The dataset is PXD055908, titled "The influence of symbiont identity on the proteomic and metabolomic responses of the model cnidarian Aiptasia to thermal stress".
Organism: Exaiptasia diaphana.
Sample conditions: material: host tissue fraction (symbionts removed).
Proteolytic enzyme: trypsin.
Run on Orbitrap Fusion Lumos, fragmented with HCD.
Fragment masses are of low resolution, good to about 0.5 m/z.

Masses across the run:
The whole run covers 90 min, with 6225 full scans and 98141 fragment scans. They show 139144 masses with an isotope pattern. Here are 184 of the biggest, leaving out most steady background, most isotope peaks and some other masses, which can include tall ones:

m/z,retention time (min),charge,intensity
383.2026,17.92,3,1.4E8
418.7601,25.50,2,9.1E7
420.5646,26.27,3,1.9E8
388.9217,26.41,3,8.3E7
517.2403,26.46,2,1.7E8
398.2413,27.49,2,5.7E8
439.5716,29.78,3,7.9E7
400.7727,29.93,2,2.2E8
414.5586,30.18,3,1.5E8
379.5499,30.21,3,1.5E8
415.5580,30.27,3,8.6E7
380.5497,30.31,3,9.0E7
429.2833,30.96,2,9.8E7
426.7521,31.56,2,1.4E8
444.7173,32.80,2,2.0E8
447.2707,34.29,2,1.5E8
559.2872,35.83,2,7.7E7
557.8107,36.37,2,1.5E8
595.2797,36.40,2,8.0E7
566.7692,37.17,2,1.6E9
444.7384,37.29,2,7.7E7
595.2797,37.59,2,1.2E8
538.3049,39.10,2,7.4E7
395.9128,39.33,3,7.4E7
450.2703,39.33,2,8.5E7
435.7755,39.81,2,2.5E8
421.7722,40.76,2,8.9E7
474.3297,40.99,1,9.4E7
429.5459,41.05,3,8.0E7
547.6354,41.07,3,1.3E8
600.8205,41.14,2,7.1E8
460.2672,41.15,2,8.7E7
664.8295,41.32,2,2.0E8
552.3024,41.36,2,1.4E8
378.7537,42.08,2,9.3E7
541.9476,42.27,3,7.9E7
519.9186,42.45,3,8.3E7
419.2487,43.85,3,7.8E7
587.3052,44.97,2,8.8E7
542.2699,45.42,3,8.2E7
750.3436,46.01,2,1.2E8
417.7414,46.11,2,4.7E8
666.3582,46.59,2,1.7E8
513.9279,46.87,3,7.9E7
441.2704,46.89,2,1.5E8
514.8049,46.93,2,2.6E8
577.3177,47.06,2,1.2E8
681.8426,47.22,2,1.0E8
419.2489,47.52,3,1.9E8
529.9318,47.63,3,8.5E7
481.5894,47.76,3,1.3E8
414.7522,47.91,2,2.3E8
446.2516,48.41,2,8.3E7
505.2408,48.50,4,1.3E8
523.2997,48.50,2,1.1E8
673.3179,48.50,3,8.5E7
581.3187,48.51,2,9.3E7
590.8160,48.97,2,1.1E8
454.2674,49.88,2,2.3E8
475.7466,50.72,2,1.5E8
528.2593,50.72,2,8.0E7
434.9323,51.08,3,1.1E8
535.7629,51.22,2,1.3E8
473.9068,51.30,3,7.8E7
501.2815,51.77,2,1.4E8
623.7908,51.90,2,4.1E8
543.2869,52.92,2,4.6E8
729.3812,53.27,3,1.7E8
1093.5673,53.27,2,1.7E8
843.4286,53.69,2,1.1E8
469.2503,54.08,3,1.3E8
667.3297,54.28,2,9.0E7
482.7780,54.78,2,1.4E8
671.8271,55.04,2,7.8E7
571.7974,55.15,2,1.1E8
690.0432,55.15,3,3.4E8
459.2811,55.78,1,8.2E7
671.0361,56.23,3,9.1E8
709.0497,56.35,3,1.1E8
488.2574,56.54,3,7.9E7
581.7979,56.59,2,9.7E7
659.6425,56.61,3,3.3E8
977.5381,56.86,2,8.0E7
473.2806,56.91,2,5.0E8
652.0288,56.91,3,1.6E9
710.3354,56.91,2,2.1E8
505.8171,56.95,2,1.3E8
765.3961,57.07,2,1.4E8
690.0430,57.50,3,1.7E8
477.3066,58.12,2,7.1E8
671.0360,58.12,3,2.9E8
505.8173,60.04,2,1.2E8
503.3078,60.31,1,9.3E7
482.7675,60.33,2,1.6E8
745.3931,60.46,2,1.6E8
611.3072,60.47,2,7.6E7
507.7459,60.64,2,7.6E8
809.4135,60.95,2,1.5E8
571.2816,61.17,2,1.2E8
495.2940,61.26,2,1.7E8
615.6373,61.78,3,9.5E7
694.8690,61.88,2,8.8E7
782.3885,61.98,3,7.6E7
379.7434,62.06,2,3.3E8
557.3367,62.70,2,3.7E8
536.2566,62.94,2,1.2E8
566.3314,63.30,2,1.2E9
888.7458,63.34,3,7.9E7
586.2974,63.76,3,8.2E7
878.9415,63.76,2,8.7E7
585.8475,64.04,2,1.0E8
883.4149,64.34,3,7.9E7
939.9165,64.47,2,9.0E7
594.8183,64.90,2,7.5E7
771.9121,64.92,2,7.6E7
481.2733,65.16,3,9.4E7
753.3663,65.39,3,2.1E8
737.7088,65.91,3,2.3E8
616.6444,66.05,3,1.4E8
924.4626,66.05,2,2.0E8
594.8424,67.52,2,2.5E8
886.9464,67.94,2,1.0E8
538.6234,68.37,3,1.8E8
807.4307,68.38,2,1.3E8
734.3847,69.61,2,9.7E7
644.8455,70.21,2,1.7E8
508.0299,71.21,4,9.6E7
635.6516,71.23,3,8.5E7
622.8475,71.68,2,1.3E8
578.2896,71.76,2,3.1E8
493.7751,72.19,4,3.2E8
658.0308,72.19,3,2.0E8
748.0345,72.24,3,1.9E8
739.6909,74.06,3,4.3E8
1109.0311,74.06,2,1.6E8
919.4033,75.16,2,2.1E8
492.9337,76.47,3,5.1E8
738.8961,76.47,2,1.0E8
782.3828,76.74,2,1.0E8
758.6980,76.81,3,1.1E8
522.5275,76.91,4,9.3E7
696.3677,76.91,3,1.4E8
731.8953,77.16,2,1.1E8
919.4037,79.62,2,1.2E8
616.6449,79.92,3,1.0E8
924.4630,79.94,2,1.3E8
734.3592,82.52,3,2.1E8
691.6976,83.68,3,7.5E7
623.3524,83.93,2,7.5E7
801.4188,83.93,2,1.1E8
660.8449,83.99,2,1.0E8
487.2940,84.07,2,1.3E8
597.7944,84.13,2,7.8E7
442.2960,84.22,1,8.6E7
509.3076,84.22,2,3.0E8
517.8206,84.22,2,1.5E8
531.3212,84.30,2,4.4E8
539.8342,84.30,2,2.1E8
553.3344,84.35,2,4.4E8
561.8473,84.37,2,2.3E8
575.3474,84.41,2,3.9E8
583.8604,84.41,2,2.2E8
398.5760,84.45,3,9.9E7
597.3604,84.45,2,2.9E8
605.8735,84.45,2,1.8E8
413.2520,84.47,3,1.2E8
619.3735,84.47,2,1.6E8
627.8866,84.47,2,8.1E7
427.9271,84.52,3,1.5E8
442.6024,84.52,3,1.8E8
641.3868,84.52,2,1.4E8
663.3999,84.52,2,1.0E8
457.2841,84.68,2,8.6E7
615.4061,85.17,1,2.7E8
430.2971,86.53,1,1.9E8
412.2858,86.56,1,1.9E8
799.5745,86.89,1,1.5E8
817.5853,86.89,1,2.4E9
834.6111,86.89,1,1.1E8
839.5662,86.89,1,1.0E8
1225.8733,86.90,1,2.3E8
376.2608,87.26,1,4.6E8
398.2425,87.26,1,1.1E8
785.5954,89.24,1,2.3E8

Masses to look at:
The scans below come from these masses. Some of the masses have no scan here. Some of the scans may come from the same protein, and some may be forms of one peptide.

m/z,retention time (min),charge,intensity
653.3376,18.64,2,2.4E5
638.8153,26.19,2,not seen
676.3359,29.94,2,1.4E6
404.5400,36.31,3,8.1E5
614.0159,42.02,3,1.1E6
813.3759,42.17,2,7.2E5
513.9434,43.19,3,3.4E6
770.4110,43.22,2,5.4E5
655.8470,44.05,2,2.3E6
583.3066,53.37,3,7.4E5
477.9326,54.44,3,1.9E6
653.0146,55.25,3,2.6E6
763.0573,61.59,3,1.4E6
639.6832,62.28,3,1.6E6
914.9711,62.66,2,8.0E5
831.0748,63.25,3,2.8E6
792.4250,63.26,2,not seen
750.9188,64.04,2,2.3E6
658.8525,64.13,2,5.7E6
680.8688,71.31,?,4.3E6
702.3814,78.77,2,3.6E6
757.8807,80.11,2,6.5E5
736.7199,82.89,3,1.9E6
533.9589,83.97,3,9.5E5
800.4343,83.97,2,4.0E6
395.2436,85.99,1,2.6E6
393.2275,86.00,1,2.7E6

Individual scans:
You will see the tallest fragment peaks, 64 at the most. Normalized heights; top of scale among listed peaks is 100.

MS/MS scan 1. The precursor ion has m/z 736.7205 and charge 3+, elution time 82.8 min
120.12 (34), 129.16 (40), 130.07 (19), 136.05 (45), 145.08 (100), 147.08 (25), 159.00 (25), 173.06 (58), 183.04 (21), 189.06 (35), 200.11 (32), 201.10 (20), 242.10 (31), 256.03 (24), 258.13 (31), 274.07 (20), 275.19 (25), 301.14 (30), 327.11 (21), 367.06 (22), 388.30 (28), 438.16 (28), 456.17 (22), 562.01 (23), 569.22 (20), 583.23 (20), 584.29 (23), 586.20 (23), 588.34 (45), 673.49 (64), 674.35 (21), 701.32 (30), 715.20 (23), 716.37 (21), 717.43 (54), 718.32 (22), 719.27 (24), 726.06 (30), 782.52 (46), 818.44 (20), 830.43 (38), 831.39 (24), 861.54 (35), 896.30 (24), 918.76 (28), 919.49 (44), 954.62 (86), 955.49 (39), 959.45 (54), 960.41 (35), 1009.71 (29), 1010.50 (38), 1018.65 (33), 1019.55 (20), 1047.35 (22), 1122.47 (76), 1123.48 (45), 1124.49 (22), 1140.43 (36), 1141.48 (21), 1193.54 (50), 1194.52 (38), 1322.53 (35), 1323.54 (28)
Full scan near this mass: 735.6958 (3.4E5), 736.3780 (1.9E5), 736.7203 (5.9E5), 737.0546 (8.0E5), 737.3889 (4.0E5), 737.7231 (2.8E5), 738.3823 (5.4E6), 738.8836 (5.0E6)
Peak labels: [(136.05, "imm. Y"), (145.08, "a2"), (147.08, "y1"), (173.06, "b2"), (275.19, "y2"), (301.14, "b3"), (388.30, "y3"), (562.01, "y9(2+)"), (588.34, "y5"), (701.32, "y6"), (726.06, "y12(2+)"), (782.52, "y13(2+)"), (818.44, "y14(2+)"), (830.43, "y7"), (831.39, "y7 13C"), (861.54, "y15(2+)"), (918.76, "y16(2+)"), (954.62, "y17(2+)"), (959.45, "y8"), (960.41, "y8 13C"), (1018.65, "y18(2+)"), (1122.47, "y9"), (1123.48, "y9 13C"), (1193.54, "y10"), (1194.52, "y10 13C"), (1322.53, "y11"), (1323.54, "y11 13C")]
Candidate: TAQADSALQEAYEEISILKK
Posterior probability: 99%
From: Uncharacterized protein (A0A913WWD4)

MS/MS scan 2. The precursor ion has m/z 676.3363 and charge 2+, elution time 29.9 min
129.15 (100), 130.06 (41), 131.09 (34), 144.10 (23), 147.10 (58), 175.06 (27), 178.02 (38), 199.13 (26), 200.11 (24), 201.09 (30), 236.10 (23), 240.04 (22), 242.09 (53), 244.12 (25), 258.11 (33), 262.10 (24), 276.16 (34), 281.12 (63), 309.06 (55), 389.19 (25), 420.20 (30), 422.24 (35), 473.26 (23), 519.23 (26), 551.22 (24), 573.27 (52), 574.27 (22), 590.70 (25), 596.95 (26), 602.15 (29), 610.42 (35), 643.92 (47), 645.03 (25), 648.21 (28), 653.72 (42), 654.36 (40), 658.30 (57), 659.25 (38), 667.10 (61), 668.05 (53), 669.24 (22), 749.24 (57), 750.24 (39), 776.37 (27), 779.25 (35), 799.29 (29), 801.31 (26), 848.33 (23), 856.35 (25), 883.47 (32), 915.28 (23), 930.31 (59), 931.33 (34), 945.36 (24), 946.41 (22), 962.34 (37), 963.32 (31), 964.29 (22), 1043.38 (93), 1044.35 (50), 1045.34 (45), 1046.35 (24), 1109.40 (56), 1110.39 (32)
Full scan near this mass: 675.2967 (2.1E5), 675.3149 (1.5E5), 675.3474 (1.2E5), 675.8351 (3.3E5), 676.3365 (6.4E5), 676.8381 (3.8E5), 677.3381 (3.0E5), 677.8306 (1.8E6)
Peak labels: [(147.10, "y1"), (242.09, "b2"), (276.16, "y2"), (389.19, "b3"), (420.20, "y4"), (519.23, "y5"), (602.15, "b5"), (648.21, "y6"), (667.10, "parent-H2O(2+)"), (749.24, "y7"), (848.33, "y8"), (945.36, "y9-NH3"), (962.34, "y9"), (1109.40, "y10"), (1110.39, "y10 13C")]
Candidate: LQM[+15.9949]NVTEVGSEK with an M+1 precursor
Posterior probability: 99%
From: Afadin (A0A913X0V0)

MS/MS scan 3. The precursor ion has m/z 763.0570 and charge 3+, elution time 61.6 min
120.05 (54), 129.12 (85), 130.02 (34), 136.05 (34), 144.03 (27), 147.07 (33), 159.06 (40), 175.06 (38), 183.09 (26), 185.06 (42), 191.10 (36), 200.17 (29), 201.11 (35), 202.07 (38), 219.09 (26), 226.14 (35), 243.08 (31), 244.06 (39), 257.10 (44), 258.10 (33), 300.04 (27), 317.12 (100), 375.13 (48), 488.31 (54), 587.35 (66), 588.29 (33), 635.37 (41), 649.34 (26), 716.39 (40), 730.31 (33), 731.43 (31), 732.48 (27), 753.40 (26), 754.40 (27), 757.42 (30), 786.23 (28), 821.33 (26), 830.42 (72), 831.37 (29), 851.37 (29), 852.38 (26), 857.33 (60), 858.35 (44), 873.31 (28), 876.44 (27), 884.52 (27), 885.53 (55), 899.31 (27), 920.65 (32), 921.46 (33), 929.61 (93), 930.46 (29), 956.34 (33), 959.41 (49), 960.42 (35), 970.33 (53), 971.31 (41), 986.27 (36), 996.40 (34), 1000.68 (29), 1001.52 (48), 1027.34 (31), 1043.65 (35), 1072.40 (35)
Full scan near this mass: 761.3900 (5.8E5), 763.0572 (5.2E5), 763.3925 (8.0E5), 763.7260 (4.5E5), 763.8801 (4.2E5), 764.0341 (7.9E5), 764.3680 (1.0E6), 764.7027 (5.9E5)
Peak labels: [(175.06, "y1"), (202.07, "b2"), (300.04, "b3-NH3"), (317.12, "b3"), (375.13, "y3"), (488.31, "y4"), (587.35, "y5"), (588.29, "y5 13C"), (716.39, "y6"), (786.23, "b14(2+)"), (830.42, "y7"), (831.37, "y7 13C"), (851.37, "b15(2+)"), (929.61, "y16(2+)"), (959.41, "y8"), (960.42, "y8 13C"), (986.27, "y17(2+)"), (1000.68, "b18(2+)"), (1043.65, "y18(2+)")]
Candidate: SNDIAQQNKTDLENEVISIR
Posterior probability: 99%
From: Uncharacterized protein (A0A913WWD4)

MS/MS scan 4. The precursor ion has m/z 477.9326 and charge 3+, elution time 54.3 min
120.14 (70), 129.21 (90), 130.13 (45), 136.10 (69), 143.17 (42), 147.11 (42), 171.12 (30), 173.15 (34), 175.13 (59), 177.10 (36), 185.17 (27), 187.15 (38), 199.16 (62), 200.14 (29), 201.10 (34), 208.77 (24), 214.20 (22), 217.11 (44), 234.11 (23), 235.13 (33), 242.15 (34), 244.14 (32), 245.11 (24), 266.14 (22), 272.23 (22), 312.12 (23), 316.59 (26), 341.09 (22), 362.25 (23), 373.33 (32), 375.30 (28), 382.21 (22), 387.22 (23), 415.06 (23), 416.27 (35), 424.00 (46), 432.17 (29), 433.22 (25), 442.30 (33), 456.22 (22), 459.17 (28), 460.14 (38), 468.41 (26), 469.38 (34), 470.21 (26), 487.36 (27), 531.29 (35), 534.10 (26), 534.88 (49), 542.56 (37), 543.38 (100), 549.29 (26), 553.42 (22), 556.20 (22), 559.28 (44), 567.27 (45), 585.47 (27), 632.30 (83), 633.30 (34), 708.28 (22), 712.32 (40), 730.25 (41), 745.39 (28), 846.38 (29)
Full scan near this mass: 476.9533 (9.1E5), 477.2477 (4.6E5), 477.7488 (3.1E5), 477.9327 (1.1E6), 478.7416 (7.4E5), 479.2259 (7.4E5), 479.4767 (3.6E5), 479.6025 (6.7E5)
Peak labels: [(175.13, "y1"), (208.77, "y3(2+)"), (217.11, "b2"), (266.14, "y4(2+)"), (312.12, "b3-H2O"), (373.33, "y6(2+)"), (416.27, "y3"), (424.00, "y7(2+)"), (531.29, "y4"), (632.30, "y5"), (633.30, "y5 13C"), (745.39, "y6"), (846.38, "y7")]
Candidate: ESLQQTLTDLKR
Posterior probability: 99%
From: Uncharacterized protein (A0A913WWD4)

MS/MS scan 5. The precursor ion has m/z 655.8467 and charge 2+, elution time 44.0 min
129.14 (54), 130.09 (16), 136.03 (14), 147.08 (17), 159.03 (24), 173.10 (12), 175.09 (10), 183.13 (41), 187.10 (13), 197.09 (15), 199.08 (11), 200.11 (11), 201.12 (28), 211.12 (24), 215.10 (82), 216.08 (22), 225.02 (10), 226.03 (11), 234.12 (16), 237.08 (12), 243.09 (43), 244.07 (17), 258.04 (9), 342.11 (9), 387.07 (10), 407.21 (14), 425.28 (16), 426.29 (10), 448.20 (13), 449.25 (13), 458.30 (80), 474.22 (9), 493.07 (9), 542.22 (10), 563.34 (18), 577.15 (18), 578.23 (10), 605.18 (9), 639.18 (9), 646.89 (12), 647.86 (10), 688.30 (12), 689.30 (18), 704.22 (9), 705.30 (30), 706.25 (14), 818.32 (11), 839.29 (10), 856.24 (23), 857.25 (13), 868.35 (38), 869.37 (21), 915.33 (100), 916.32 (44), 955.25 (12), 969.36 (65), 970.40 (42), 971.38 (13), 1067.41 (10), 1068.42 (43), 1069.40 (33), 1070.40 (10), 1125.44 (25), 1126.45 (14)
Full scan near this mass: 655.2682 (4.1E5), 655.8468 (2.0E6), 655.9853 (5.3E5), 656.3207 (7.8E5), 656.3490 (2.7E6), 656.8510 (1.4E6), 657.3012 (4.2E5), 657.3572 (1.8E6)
Peak labels: [(136.03, "imm. Y"), (147.08, "y1"), (215.10, "a2"), (225.02, "b2-H2O"), (234.12, "y2"), (243.09, "b2"), (342.11, "b3"), (448.20, "y4"), (577.15, "y5"), (646.89, "parent-H2O(2+)"), (688.30, "y6-NH3"), (705.30, "y6"), (706.25, "y6 13C"), (868.35, "y7"), (869.37, "y7 13C"), (969.36, "y8"), (970.40, "y8 13C"), (1068.42, "y9"), (1069.40, "y9 13C")]
Candidate: EIVTYQETISK
Posterior probability: 98%
From: Uncharacterized protein (A0A913WWD4)

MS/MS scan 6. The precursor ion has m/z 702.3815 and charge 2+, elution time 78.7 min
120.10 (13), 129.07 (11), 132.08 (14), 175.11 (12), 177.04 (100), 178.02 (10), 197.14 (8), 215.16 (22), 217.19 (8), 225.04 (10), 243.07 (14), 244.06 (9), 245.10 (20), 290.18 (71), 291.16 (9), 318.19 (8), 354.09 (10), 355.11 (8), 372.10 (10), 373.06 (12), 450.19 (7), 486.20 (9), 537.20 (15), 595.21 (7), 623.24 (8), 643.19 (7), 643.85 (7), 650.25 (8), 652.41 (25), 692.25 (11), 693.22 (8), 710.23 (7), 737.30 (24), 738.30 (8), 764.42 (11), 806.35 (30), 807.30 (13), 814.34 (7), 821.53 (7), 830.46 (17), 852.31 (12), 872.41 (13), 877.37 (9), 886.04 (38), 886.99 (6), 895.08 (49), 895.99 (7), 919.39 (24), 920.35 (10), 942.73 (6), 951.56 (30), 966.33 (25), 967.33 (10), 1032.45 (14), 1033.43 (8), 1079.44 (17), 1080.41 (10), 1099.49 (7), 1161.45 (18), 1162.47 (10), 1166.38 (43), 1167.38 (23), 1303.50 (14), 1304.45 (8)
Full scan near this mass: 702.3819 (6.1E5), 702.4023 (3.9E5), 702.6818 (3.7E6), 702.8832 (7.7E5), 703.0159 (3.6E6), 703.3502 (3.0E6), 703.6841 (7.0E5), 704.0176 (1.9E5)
Peak labels: [(120.10, "imm. F"), (175.11, "y1"), (215.16, "a2"), (225.04, "b2-H2O"), (243.07, "b2"), (354.09, "b3-H2O"), (372.10, "b3"), (692.25, "y5"), (806.35, "y6"), (807.30, "y6 13C"), (919.39, "y7"), (920.35, "y7 13C"), (1032.45, "y8"), (1033.43, "y8 13C"), (1161.45, "y9"), (1162.47, "y9 13C")]
Candidate: EIELLNQEIFR
Posterior probability: 99%
From: Uncharacterized protein (A0A913WWD4)

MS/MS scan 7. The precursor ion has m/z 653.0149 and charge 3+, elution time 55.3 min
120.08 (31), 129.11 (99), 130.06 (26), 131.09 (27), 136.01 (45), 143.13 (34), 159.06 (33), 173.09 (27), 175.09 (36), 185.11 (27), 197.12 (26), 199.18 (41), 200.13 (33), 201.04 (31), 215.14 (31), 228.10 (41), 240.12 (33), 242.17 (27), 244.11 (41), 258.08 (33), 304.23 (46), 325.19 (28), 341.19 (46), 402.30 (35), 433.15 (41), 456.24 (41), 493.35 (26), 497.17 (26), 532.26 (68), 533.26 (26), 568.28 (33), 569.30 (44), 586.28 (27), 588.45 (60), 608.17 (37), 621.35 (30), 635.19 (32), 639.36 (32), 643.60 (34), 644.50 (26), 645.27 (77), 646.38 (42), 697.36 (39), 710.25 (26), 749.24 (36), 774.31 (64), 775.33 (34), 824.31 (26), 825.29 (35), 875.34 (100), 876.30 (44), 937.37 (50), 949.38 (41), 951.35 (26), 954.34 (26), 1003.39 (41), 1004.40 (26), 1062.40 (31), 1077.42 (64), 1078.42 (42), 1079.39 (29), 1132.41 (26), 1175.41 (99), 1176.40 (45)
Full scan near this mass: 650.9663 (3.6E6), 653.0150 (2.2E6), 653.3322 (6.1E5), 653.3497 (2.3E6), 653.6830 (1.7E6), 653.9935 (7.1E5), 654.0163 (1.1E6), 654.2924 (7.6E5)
Peak labels: [(175.09, "y1"), (242.17, "b2"), (304.23, "y2"), (341.19, "b3"), (433.15, "y3"), (456.24, "b4"), (493.35, "y8-H2O(2+)"), (532.26, "y4"), (533.26, "y4 13C"), (569.30, "b5"), (645.27, "y5"), (646.38, "y5 13C"), (697.36, "b6"), (774.31, "y6"), (775.33, "y6 13C"), (875.34, "y7"), (876.30, "y7 13C"), (954.34, "b8"), (1003.39, "y8"), (1004.40, "y8 13C"), (1132.41, "y9")]
Candidate: KIVDLQQEQTELVEER
Posterior probability: 99%
From: Uncharacterized protein (A0A913WWD4)

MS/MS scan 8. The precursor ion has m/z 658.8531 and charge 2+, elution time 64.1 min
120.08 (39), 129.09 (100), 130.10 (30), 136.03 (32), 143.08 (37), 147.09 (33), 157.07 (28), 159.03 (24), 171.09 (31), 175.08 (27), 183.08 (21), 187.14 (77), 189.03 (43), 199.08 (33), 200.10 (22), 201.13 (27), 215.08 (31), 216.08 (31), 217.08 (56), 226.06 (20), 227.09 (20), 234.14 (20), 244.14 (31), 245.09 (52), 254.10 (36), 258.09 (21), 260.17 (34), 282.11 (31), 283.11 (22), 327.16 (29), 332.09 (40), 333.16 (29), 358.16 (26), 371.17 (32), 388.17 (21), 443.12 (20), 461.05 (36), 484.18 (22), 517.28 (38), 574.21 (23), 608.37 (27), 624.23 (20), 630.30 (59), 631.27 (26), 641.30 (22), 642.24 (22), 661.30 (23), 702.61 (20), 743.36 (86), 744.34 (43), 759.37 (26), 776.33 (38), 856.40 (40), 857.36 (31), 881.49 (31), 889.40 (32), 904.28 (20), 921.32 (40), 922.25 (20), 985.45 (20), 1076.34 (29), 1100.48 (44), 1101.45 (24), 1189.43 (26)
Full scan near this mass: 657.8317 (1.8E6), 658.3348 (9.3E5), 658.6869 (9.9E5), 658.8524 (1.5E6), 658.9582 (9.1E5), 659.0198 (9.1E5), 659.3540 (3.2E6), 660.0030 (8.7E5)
Peak labels: [(129.09, "y1-H2O"), (147.09, "y1"), (189.03, "a2"), (199.08, "b2-H2O"), (217.08, "b2"), (260.17, "y2"), (332.09, "b3"), (388.17, "y3"), (443.12, "b4-H2O"), (461.05, "b4"), (517.28, "y4"), (574.21, "b5"), (630.30, "y5"), (631.27, "y5 13C"), (743.36, "y6"), (744.34, "y6 13C"), (856.40, "y7"), (985.45, "y8"), (1100.48, "y9"), (1101.45, "y9 13C")]
Candidate: SEDEIIIEQLK
Posterior probability: 99%
From: Uncharacterized protein (A0A913WWD4)

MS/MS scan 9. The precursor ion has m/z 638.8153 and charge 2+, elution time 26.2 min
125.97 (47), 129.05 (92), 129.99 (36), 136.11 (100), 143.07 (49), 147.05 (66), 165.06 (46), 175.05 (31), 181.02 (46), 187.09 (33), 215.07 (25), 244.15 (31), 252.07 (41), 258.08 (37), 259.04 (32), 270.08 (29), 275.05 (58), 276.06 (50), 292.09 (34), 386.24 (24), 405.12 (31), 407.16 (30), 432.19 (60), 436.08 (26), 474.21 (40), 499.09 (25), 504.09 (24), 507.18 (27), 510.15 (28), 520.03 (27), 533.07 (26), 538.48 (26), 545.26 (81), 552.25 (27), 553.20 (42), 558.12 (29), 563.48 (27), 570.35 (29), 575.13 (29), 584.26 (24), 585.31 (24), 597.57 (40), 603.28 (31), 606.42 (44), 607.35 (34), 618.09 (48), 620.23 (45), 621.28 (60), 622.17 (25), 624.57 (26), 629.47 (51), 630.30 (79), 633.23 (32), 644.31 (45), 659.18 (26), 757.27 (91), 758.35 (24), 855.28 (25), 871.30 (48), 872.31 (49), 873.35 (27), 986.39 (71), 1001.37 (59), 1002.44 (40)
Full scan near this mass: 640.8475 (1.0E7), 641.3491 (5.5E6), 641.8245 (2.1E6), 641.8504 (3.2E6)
Peak labels: [(129.05, "y1-H2O"), (147.05, "y1"), (275.05, "y2"), (405.12, "b3"), (474.21, "y4"), (520.03, "b4"), (545.26, "y5"), (629.47, "parent-H2O(2+)"), (633.23, "b5"), (644.31, "y6"), (757.27, "y7"), (758.35, "y7 13C"), (855.28, "y8-NH3"), (872.31, "y8"), (873.35, "y8 13C"), (1001.37, "y9")]
Candidate: M[+15.9949]QEDLVAAQQK
Posterior probability: 99%
From: Uncharacterized protein (A0A913WWD4)

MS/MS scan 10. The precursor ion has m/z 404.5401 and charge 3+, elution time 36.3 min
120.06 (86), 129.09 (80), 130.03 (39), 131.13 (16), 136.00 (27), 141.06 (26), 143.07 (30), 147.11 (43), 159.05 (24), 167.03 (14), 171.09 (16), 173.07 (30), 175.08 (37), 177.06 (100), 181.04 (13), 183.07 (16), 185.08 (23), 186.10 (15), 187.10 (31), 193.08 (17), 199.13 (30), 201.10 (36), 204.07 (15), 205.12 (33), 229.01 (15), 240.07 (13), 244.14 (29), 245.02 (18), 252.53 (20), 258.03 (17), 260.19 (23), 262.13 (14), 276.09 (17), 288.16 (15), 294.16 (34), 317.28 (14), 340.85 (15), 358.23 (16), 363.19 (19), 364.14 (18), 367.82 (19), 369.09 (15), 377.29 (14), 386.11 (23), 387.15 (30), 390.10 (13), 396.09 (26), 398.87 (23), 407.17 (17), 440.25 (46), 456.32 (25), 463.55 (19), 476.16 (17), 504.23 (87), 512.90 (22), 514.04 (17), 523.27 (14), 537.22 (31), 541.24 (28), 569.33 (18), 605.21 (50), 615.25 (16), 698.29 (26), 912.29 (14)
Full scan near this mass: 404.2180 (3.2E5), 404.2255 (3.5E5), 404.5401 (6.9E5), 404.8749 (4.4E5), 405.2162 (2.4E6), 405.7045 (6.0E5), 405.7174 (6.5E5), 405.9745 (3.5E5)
Peak labels: [(159.05, "a2"), (175.08, "y1"), (187.10, "b2"), (369.09, "y2"), (456.32, "y3"), (569.33, "y4"), (698.29, "y5"), (912.29, "y7")]
Candidate: ADLDVELSH[+57.0215]R
Posterior probability: 90%
From: Uncharacterized protein (A0A913WWD4)

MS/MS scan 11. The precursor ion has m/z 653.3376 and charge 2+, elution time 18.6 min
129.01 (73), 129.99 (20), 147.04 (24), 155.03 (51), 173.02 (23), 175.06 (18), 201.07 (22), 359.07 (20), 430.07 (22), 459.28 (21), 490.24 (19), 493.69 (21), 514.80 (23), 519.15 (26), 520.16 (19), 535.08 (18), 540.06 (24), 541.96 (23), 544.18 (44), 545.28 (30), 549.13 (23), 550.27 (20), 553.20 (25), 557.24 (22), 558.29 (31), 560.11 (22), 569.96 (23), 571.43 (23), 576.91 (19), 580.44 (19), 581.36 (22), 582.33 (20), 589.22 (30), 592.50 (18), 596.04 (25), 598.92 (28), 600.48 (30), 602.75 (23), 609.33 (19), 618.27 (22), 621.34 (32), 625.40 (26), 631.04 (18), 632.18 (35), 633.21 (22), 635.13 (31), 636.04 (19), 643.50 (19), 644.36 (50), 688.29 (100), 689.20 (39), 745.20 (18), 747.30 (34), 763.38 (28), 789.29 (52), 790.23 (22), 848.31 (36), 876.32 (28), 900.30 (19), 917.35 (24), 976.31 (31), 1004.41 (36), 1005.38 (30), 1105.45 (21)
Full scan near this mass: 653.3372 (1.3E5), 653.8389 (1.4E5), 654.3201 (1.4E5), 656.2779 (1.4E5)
Peak labels: [(129.01, "y1-H2O"), (147.04, "y1"), (173.02, "a2"), (201.07, "b2"), (359.07, "y3-NH3"), (459.28, "y8(2+)"), (490.24, "y4"), (553.20, "y10(2+)"), (618.27, "b6"), (644.36, "parent-H2O(2+)"), (688.29, "y6"), (689.20, "y6 13C"), (789.29, "y7"), (790.23, "y7 13C"), (900.30, "y8-NH3"), (917.35, "y8"), (1004.41, "y9"), (1105.45, "y10")]
Candidate: LSTSQTPTNQTK
Posterior probability: 95%
From: carnitine O-palmitoyltransferase (A0A913XPA9)

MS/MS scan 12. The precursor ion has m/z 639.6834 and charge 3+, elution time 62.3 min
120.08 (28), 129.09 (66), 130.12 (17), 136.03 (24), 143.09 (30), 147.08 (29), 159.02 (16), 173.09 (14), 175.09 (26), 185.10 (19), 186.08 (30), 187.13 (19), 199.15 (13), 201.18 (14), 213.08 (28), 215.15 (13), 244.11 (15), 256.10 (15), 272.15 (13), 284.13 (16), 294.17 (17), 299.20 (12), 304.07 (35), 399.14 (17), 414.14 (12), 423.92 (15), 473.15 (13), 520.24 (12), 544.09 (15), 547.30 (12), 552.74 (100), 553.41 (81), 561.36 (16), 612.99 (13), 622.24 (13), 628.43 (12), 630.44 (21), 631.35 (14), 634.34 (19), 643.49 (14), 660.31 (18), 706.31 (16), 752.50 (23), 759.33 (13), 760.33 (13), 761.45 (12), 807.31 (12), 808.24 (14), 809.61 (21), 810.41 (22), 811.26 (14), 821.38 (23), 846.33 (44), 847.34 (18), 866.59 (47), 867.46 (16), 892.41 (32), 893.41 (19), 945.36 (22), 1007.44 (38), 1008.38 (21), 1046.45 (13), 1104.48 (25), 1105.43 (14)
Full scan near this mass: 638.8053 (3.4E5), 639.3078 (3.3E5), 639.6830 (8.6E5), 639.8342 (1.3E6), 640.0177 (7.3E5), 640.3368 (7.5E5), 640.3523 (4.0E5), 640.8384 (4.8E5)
Peak labels: [(175.09, "y1"), (186.08, "b2"), (299.20, "b3"), (304.07, "y2"), (414.14, "b4"), (423.92, "y7(2+)"), (547.30, "y4"), (660.31, "y5"), (752.50, "y13(2+)"), (759.33, "y6"), (807.31, "b15(2+)"), (846.33, "y7"), (847.34, "y7 13C"), (866.59, "y15(2+)"), (945.36, "y8"), (1046.45, "y9")]
Candidate: GKLDSLEQTVSVLKDER
Posterior probability: 99%
From: Uncharacterized protein (A0A913WWD4)

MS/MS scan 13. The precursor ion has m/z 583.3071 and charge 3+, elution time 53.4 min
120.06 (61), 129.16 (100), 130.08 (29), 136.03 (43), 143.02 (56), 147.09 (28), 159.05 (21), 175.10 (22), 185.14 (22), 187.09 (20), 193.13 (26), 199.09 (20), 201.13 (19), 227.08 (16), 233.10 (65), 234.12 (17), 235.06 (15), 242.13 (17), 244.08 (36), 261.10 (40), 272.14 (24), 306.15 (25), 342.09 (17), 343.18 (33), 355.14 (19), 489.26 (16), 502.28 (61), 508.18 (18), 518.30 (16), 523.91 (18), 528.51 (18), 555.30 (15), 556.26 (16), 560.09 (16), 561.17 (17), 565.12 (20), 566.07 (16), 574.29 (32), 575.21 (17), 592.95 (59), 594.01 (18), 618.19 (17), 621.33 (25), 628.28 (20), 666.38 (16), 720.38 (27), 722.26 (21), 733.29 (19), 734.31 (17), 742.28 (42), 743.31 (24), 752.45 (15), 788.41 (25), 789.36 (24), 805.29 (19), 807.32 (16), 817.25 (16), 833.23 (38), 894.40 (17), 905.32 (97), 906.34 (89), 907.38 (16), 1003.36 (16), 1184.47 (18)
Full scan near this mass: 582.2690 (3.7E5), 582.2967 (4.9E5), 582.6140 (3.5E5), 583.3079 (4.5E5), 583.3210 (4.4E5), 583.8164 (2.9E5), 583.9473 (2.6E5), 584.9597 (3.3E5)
Peak labels: none
Candidate: unidentified

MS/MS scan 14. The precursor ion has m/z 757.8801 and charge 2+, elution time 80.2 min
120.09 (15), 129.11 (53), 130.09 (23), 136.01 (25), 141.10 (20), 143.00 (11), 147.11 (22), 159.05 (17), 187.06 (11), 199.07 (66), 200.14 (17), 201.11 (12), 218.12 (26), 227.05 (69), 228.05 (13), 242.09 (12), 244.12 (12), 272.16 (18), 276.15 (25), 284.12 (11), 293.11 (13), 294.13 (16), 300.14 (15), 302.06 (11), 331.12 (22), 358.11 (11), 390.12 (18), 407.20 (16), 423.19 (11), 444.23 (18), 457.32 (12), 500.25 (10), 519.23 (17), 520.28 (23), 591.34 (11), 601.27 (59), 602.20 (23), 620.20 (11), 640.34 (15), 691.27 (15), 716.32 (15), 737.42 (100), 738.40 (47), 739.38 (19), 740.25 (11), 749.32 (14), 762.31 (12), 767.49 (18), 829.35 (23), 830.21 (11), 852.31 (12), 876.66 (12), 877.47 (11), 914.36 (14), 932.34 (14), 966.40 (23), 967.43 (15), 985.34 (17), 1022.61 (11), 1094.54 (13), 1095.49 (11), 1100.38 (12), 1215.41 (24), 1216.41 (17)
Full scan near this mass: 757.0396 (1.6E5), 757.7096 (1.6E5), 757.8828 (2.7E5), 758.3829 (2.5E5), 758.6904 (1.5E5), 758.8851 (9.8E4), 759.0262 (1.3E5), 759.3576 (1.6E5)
Peak labels: [(159.05, "imm. W"), (272.16, "a2"), (276.15, "y2"), (300.14, "b2"), (601.27, "y5"), (602.20, "y5 13C"), (716.32, "y6"), (829.35, "y7"), (830.21, "y7 13C"), (914.36, "b8"), (985.34, "y9"), (1100.38, "y10"), (1215.41, "y11"), (1216.41, "y11 13C")]
Candidate: LWDDGVIDPLDTR
Posterior probability: 99%
From: methylcrotonoyl-CoA carboxylase (A0A913XRB5)

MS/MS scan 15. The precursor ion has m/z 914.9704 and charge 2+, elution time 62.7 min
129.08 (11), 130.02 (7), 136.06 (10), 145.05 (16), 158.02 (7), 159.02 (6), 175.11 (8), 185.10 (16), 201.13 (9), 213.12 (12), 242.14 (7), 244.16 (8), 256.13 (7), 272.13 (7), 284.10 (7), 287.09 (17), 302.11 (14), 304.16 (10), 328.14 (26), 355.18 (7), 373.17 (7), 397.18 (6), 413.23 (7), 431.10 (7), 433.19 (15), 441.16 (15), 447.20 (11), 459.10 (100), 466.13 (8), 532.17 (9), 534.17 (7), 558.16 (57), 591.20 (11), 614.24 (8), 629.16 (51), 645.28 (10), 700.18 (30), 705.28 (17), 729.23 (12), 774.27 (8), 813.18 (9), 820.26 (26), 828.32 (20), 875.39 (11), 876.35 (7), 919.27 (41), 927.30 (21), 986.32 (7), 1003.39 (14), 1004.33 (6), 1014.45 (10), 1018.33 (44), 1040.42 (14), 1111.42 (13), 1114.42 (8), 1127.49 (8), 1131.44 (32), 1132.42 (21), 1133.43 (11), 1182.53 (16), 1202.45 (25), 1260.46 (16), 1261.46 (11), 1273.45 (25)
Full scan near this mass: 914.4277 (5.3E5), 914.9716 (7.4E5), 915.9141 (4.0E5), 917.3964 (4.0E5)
Relative to scan 7, the neutral mass is about 128.10 Da lighter. Recurring here: that scan's y2, y3, y4, y5, y6, y7, y8 and y9. Moved by the same mass: scan 7's b3 to 213.12 (b2 here), b4 to 328.14 (b3 here), b5 to 441.16 (b4 here).
Peak labels: [(158.02, "y1-NH3"), (175.11, "y1"), (185.10, "a2"), (213.12, "b2"), (287.09, "y2-NH3"), (304.16, "y2"), (328.14, "b3"), (413.23, "a4"), (433.19, "y3"), (441.16, "b4"), (532.17, "y4"), (645.28, "y5"), (774.27, "y6"), (875.39, "y7"), (876.35, "y7 13C"), (986.32, "y8-NH3"), (1003.39, "y8"), (1004.33, "y8 13C"), (1114.42, "y9-H2O"), (1132.42, "y9"), (1133.43, "y9 13C"), (1260.46, "y10"), (1261.46, "y10 13C")]
Candidate: IVDLQQEQTELVEER
Posterior probability: 99%
From: Uncharacterized protein (A0A913WWD4)

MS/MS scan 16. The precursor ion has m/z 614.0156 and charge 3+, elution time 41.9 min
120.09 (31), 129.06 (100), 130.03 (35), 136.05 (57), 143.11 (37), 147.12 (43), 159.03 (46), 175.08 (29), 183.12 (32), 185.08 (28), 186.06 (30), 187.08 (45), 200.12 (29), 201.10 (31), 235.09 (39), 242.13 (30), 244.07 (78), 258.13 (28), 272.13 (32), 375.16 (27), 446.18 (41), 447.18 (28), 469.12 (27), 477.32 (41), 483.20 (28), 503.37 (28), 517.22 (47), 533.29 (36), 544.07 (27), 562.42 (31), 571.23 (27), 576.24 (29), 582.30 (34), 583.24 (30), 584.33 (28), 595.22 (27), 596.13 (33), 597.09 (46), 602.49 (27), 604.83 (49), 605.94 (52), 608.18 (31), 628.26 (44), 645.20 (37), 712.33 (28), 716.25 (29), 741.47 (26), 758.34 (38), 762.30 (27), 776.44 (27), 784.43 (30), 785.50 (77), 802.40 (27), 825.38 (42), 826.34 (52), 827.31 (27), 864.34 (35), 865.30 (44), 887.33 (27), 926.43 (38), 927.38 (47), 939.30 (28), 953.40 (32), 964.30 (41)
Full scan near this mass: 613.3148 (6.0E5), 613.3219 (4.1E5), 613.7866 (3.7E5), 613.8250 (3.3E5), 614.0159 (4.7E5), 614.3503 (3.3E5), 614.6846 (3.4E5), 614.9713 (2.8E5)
Peak labels: [(129.06, "y1-H2O or b2(2+)"), (147.12, "y1"), (235.09, "b4(2+)"), (375.16, "y3"), (446.18, "y4"), (477.32, "b8(2+)"), (517.22, "y5"), (571.23, "y15(3+)"), (608.18, "parent-H2O(3+)"), (645.20, "y6"), (758.34, "y7"), (825.38, "b7"), (887.33, "y8")]
Candidate: KKVINLEQELQAANNK
Posterior probability: 99%
From: Uncharacterized protein (A0A913WWD4)

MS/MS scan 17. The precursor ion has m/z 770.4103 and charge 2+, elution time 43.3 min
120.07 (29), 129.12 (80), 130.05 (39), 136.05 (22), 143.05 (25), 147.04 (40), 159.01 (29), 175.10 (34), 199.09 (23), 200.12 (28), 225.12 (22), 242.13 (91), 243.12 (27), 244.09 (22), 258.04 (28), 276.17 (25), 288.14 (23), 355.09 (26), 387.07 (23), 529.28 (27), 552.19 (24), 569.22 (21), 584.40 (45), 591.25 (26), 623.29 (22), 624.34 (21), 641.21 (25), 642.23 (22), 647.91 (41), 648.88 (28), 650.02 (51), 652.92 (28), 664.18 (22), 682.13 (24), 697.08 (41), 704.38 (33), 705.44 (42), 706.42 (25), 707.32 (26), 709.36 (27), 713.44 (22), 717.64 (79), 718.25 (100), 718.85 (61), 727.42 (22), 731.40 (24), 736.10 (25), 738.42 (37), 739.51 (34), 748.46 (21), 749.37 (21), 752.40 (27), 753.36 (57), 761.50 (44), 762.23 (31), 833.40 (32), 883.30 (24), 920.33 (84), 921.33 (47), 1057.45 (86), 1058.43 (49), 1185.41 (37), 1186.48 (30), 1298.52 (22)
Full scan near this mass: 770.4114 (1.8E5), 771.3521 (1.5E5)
Peak labels: [(175.10, "y1"), (225.12, "b2-NH3"), (242.13, "b2"), (288.14, "y2"), (355.09, "b3"), (529.28, "y9(2+)"), (591.25, "y5"), (650.02, "y11(2+)"), (704.38, "y6"), (707.32, "b6"), (761.50, "parent-H2O(2+)"), (833.40, "y7"), (920.33, "y8"), (921.33, "y8 13C"), (1057.45, "y9"), (1058.43, "y9 13C"), (1185.41, "y10"), (1186.48, "y10 13C"), (1298.52, "y11")]
Candidate: LQIQHSELESSIR
Posterior probability: 99%
From: Uncharacterized protein (A0A913WWD4)

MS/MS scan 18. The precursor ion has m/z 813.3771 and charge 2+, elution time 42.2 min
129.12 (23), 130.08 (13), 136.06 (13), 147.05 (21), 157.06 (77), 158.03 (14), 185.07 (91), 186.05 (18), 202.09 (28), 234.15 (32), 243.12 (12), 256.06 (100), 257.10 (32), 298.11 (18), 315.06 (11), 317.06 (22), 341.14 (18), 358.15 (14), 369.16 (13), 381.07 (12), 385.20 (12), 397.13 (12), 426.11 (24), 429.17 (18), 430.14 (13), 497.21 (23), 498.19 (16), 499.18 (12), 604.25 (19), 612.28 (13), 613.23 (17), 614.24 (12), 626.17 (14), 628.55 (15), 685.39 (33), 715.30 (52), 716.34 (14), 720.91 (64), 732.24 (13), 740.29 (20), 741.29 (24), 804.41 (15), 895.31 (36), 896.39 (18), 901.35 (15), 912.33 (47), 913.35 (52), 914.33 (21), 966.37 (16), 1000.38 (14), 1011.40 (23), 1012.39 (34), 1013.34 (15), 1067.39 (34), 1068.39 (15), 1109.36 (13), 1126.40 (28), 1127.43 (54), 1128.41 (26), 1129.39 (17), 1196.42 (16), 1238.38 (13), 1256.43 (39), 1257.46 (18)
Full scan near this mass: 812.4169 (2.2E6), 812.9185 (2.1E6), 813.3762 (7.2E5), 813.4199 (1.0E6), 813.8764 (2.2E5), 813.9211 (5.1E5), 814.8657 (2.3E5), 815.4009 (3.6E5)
Peak labels: [(129.12, "y1-H2O"), (136.06, "imm. Y"), (147.05, "y1"), (185.07, "b2-NH3"), (202.09, "b2"), (315.06, "y3-NH3"), (317.06, "b3"), (429.17, "y4-NH3"), (604.25, "y6"), (732.24, "y7"), (804.41, "parent-H2O(2+)"), (895.31, "y8"), (896.39, "y8 13C"), (966.37, "y9"), (1067.39, "y10"), (1068.39, "y10 13C"), (1109.36, "b10"), (1196.42, "y11")]
Candidate: NSDLETAYQSANNAK
Posterior probability: 99%
From: Uncharacterized protein (A0A913WWD4)

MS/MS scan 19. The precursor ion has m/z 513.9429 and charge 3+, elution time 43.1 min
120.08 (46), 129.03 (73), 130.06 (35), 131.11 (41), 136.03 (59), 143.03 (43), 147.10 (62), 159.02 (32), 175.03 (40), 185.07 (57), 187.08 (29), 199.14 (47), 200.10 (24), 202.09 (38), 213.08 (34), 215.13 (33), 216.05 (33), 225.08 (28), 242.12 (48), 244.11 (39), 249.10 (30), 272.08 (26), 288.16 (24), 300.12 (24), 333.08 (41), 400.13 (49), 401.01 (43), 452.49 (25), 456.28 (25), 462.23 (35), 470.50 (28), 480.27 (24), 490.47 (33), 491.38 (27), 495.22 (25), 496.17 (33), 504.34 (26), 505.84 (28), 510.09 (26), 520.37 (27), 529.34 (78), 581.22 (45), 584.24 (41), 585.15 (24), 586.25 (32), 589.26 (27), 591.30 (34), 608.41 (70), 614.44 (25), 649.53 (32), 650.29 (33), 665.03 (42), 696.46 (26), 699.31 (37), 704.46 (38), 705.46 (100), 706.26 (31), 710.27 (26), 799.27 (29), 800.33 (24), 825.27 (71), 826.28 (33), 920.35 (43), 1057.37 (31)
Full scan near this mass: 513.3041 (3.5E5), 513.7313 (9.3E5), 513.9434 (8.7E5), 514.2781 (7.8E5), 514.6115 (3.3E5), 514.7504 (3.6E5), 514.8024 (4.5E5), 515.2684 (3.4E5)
The same neutral mass as scan 17, at another charge and at about the same time. Shared peaks include scan 17's y1, y2, y5, y6, y8, y9, y9(2+) and y11(2+).
Peak labels: [(175.03, "y1"), (225.08, "b2-NH3"), (242.12, "b2"), (288.16, "y2"), (462.23, "y4"), (520.37, "y9-H2O(2+)"), (529.34, "y9(2+)"), (591.30, "y5"), (650.29, "y11(2+)"), (704.46, "y6"), (920.35, "y8"), (1057.37, "y9")]
Candidate: LQIQHSELESSIR
Posterior probability: 99%
From: Uncharacterized protein (A0A913WWD4)

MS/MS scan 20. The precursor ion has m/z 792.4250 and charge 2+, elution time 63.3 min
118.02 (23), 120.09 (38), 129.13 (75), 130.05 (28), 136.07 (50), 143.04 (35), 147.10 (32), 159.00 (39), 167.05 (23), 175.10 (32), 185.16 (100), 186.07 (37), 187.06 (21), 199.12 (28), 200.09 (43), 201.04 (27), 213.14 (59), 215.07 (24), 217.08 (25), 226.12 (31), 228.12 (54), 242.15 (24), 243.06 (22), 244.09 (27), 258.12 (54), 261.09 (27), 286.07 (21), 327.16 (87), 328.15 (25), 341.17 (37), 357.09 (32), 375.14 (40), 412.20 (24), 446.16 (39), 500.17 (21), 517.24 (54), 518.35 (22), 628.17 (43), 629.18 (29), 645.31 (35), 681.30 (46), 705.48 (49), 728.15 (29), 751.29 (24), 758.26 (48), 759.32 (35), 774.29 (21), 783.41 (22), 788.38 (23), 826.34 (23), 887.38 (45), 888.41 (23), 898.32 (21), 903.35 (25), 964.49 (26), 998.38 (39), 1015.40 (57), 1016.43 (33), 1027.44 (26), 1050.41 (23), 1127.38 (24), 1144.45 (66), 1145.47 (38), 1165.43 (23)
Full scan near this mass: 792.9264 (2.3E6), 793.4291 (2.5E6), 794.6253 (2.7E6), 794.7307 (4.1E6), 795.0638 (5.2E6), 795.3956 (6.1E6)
Relative to scan 16, this peptide measures about 256.19 Da lighter. Shared peaks include scan 16's y1, y3, y4, y5, y6, y7 and y8.
Peak labels: [(129.13, "y1-H2O"), (147.10, "y1"), (185.16, "a2"), (213.14, "b2"), (244.09, "y2-NH3"), (261.09, "y2"), (327.16, "b3"), (357.09, "y3-H2O"), (375.14, "y3"), (412.20, "a4"), (446.16, "y4"), (500.17, "y5-NH3"), (517.24, "y5"), (518.35, "y5 13C"), (645.31, "y6"), (758.26, "y7"), (783.41, "parent-H2O(2+)"), (826.34, "b7"), (887.38, "y8"), (888.41, "y8 13C"), (1015.40, "y9"), (1016.43, "y9 13C"), (1050.41, "b9-NH3"), (1127.38, "y10-NH3"), (1144.45, "y10"), (1145.47, "y10 13C")]
Candidate: VINLEQELQAANNK
Posterior probability: 99%
From: Uncharacterized protein (A0A913WWD4)

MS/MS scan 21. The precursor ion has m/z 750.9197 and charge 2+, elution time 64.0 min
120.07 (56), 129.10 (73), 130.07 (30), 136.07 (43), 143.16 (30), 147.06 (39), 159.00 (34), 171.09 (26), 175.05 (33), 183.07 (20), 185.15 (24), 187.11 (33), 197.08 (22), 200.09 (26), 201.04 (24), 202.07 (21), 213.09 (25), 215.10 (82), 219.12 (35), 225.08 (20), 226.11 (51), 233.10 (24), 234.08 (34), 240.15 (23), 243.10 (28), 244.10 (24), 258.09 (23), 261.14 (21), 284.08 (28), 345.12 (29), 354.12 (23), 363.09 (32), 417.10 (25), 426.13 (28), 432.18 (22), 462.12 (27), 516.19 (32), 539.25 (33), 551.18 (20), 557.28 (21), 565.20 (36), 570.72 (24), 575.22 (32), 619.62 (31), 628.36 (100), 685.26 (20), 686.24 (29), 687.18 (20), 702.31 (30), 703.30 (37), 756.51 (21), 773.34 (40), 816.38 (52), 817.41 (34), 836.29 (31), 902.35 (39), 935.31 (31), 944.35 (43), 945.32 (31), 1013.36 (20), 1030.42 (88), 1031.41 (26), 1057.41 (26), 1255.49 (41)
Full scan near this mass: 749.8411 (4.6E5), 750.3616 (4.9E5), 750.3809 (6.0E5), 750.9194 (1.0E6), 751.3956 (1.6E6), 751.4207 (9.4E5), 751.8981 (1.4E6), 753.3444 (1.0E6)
Peak labels: [(129.10, "y1-H2O"), (147.06, "y1"), (215.10, "a2"), (225.08, "b2-H2O"), (234.08, "y2"), (243.10, "b2"), (345.12, "y3-H2O"), (363.09, "y3"), (426.13, "b4-H2O"), (462.12, "y4"), (539.25, "b5-H2O"), (557.28, "b5 or y5-H2O"), (575.22, "y5"), (685.26, "b6"), (686.24, "y12(2+) or y6-NH3"), (703.30, "y6"), (816.38, "y7"), (817.41, "y7 13C"), (944.35, "y8"), (945.32, "y8 13C"), (1057.41, "y9")]
Candidate: EISNLQIQLVESK
Posterior probability: 99%
From: Uncharacterized protein (A0A913WWD4)

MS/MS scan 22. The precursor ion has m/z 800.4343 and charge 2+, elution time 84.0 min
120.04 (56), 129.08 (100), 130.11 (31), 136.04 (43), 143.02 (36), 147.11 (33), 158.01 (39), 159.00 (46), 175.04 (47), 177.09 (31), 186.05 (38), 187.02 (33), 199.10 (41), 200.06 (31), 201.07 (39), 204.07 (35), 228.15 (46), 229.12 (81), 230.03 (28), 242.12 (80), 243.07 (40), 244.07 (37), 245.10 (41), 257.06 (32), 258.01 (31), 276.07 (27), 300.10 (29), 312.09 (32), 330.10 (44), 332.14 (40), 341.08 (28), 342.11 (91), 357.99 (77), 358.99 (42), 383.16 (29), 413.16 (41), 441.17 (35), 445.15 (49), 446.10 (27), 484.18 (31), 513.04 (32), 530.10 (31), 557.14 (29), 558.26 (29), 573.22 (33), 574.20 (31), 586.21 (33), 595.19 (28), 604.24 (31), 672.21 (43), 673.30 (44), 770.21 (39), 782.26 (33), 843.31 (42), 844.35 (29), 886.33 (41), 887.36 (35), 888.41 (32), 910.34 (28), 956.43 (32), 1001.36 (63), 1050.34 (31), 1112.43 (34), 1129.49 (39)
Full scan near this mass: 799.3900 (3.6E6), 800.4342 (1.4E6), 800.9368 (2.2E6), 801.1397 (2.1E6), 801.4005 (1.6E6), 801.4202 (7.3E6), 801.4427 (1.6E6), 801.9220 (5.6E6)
Peak labels: [(147.11, "y1"), (186.05, "y2-H2O"), (201.07, "a2"), (204.07, "y2"), (229.12, "b2"), (330.10, "a3"), (332.14, "y3"), (341.08, "b3-NH3"), (357.99, "b3"), (445.15, "y4"), (672.21, "y6"), (886.33, "y8"), (910.34, "b8-H2O"), (1001.36, "y9"), (1129.49, "y10")]
Candidate: IDELQDTLNLLQGK
Posterior probability: 99%
From: Uncharacterized protein (A0A913WWD4)

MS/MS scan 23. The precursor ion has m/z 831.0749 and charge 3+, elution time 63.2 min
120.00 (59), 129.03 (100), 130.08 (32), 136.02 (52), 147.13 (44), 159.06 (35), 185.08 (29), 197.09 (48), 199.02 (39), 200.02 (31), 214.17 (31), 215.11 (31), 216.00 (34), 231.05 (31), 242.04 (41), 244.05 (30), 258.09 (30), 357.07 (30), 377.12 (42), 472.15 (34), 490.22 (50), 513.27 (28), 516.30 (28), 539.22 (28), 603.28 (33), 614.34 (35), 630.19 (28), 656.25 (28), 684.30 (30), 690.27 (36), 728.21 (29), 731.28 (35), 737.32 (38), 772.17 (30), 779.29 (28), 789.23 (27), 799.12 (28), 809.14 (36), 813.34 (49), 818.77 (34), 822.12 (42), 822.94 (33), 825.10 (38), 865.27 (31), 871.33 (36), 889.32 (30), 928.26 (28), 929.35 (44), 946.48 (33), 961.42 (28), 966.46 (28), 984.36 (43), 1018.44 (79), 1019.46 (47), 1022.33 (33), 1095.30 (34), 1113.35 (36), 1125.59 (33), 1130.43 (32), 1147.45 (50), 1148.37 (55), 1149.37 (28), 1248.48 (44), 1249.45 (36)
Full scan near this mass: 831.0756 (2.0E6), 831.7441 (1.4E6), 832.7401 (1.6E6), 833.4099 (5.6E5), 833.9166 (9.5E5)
Peak labels: [(129.03, "y1-H2O"), (147.13, "y1"), (242.04, "b2"), (244.05, "b4(2+)"), (357.07, "b3"), (377.12, "y3"), (490.22, "y4"), (603.28, "y5"), (728.21, "b13-H2O(2+)"), (731.28, "y6"), (737.32, "b13(2+)"), (772.17, "b7"), (825.10, "parent-H2O(3+)"), (961.42, "y8"), (1018.44, "y9"), (1019.46, "y9 13C"), (1125.59, "y20(2+)"), (1130.43, "b10"), (1147.45, "y10"), (1248.48, "y11"), (1249.45, "y11 13C")]
Candidate: QLDESKADNELTEGETQILTEK
Posterior probability: 99%
From: Uncharacterized protein (A0A913WWD4)

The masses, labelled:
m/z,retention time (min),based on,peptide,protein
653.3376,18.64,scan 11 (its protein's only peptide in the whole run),LSTSQTPTNQTK,carnitine O-palmitoyltransferase (A0A913XPA9) (rests on one peptide)
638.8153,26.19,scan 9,M[+15.9949]QEDLVAAQQK,Uncharacterized protein (A0A913WWD4)
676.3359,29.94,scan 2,LQM[+15.9949]NVTEVGSEK with an M+1 precursor,Afadin (A0A913X0V0)
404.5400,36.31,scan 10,ADLDVELSH[+57.0215]R,Uncharacterized protein (A0A913WWD4)
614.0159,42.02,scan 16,KKVINLEQELQAANNK,Uncharacterized protein (A0A913WWD4)
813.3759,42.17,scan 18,NSDLETAYQSANNAK,Uncharacterized protein (A0A913WWD4)
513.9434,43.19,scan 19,LQIQHSELESSIR,Uncharacterized protein (A0A913WWD4)
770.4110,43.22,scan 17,LQIQHSELESSIR,Uncharacterized protein (A0A913WWD4)
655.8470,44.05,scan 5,EIVTYQETISK,Uncharacterized protein (A0A913WWD4)
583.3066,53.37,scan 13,unlabelled,-
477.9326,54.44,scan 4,ESLQQTLTDLKR,Uncharacterized protein (A0A913WWD4)
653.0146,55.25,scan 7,KIVDLQQEQTELVEER,Uncharacterized protein (A0A913WWD4)
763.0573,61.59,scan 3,SNDIAQQNKTDLENEVISIR,Uncharacterized protein (A0A913WWD4)
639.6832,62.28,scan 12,GKLDSLEQTVSVLKDER,Uncharacterized protein (A0A913WWD4)
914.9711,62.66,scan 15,IVDLQQEQTELVEER,Uncharacterized protein (A0A913WWD4)
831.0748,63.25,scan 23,QLDESKADNELTEGETQILTEK,Uncharacterized protein (A0A913WWD4)
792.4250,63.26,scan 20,VINLEQELQAANNK,Uncharacterized protein (A0A913WWD4)
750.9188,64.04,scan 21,EISNLQIQLVESK,Uncharacterized protein (A0A913WWD4)
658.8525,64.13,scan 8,SEDEIIIEQLK,Uncharacterized protein (A0A913WWD4)
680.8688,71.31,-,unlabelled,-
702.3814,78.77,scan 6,EIELLNQEIFR,Uncharacterized protein (A0A913WWD4)
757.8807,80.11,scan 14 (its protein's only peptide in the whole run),LWDDGVIDPLDTR,methylcrotonoyl-CoA carboxylase (A0A913XRB5) (rests on one peptide)
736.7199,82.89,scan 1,TAQADSALQEAYEEISILKK,Uncharacterized protein (A0A913WWD4)
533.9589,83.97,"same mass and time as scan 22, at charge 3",IDELQDTLNLLQGK,Uncharacterized protein (A0A913WWD4)
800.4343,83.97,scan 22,IDELQDTLNLLQGK,Uncharacterized protein (A0A913WWD4)
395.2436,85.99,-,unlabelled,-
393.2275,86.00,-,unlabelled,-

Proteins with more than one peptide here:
- Scans 1, 3, 4, 5, 6, 7, 8, 9, 10, 12, 15, 16, 17, 18, 19, 20, 21, 22 and 23: 18 peptides of Uncharacterized protein (A0A913WWD4). These scans cover residues 2115-2128, 2141-2156, 2174-2204, 2213-2227, 2349-2361, 2431-2447, 2488-2503, 2600-2610, 2642-2661, 2909-2921, 3020-3031, 3108-3118, 3243-3264, 3329-3338 and 3391-3401 of its 3661 residues.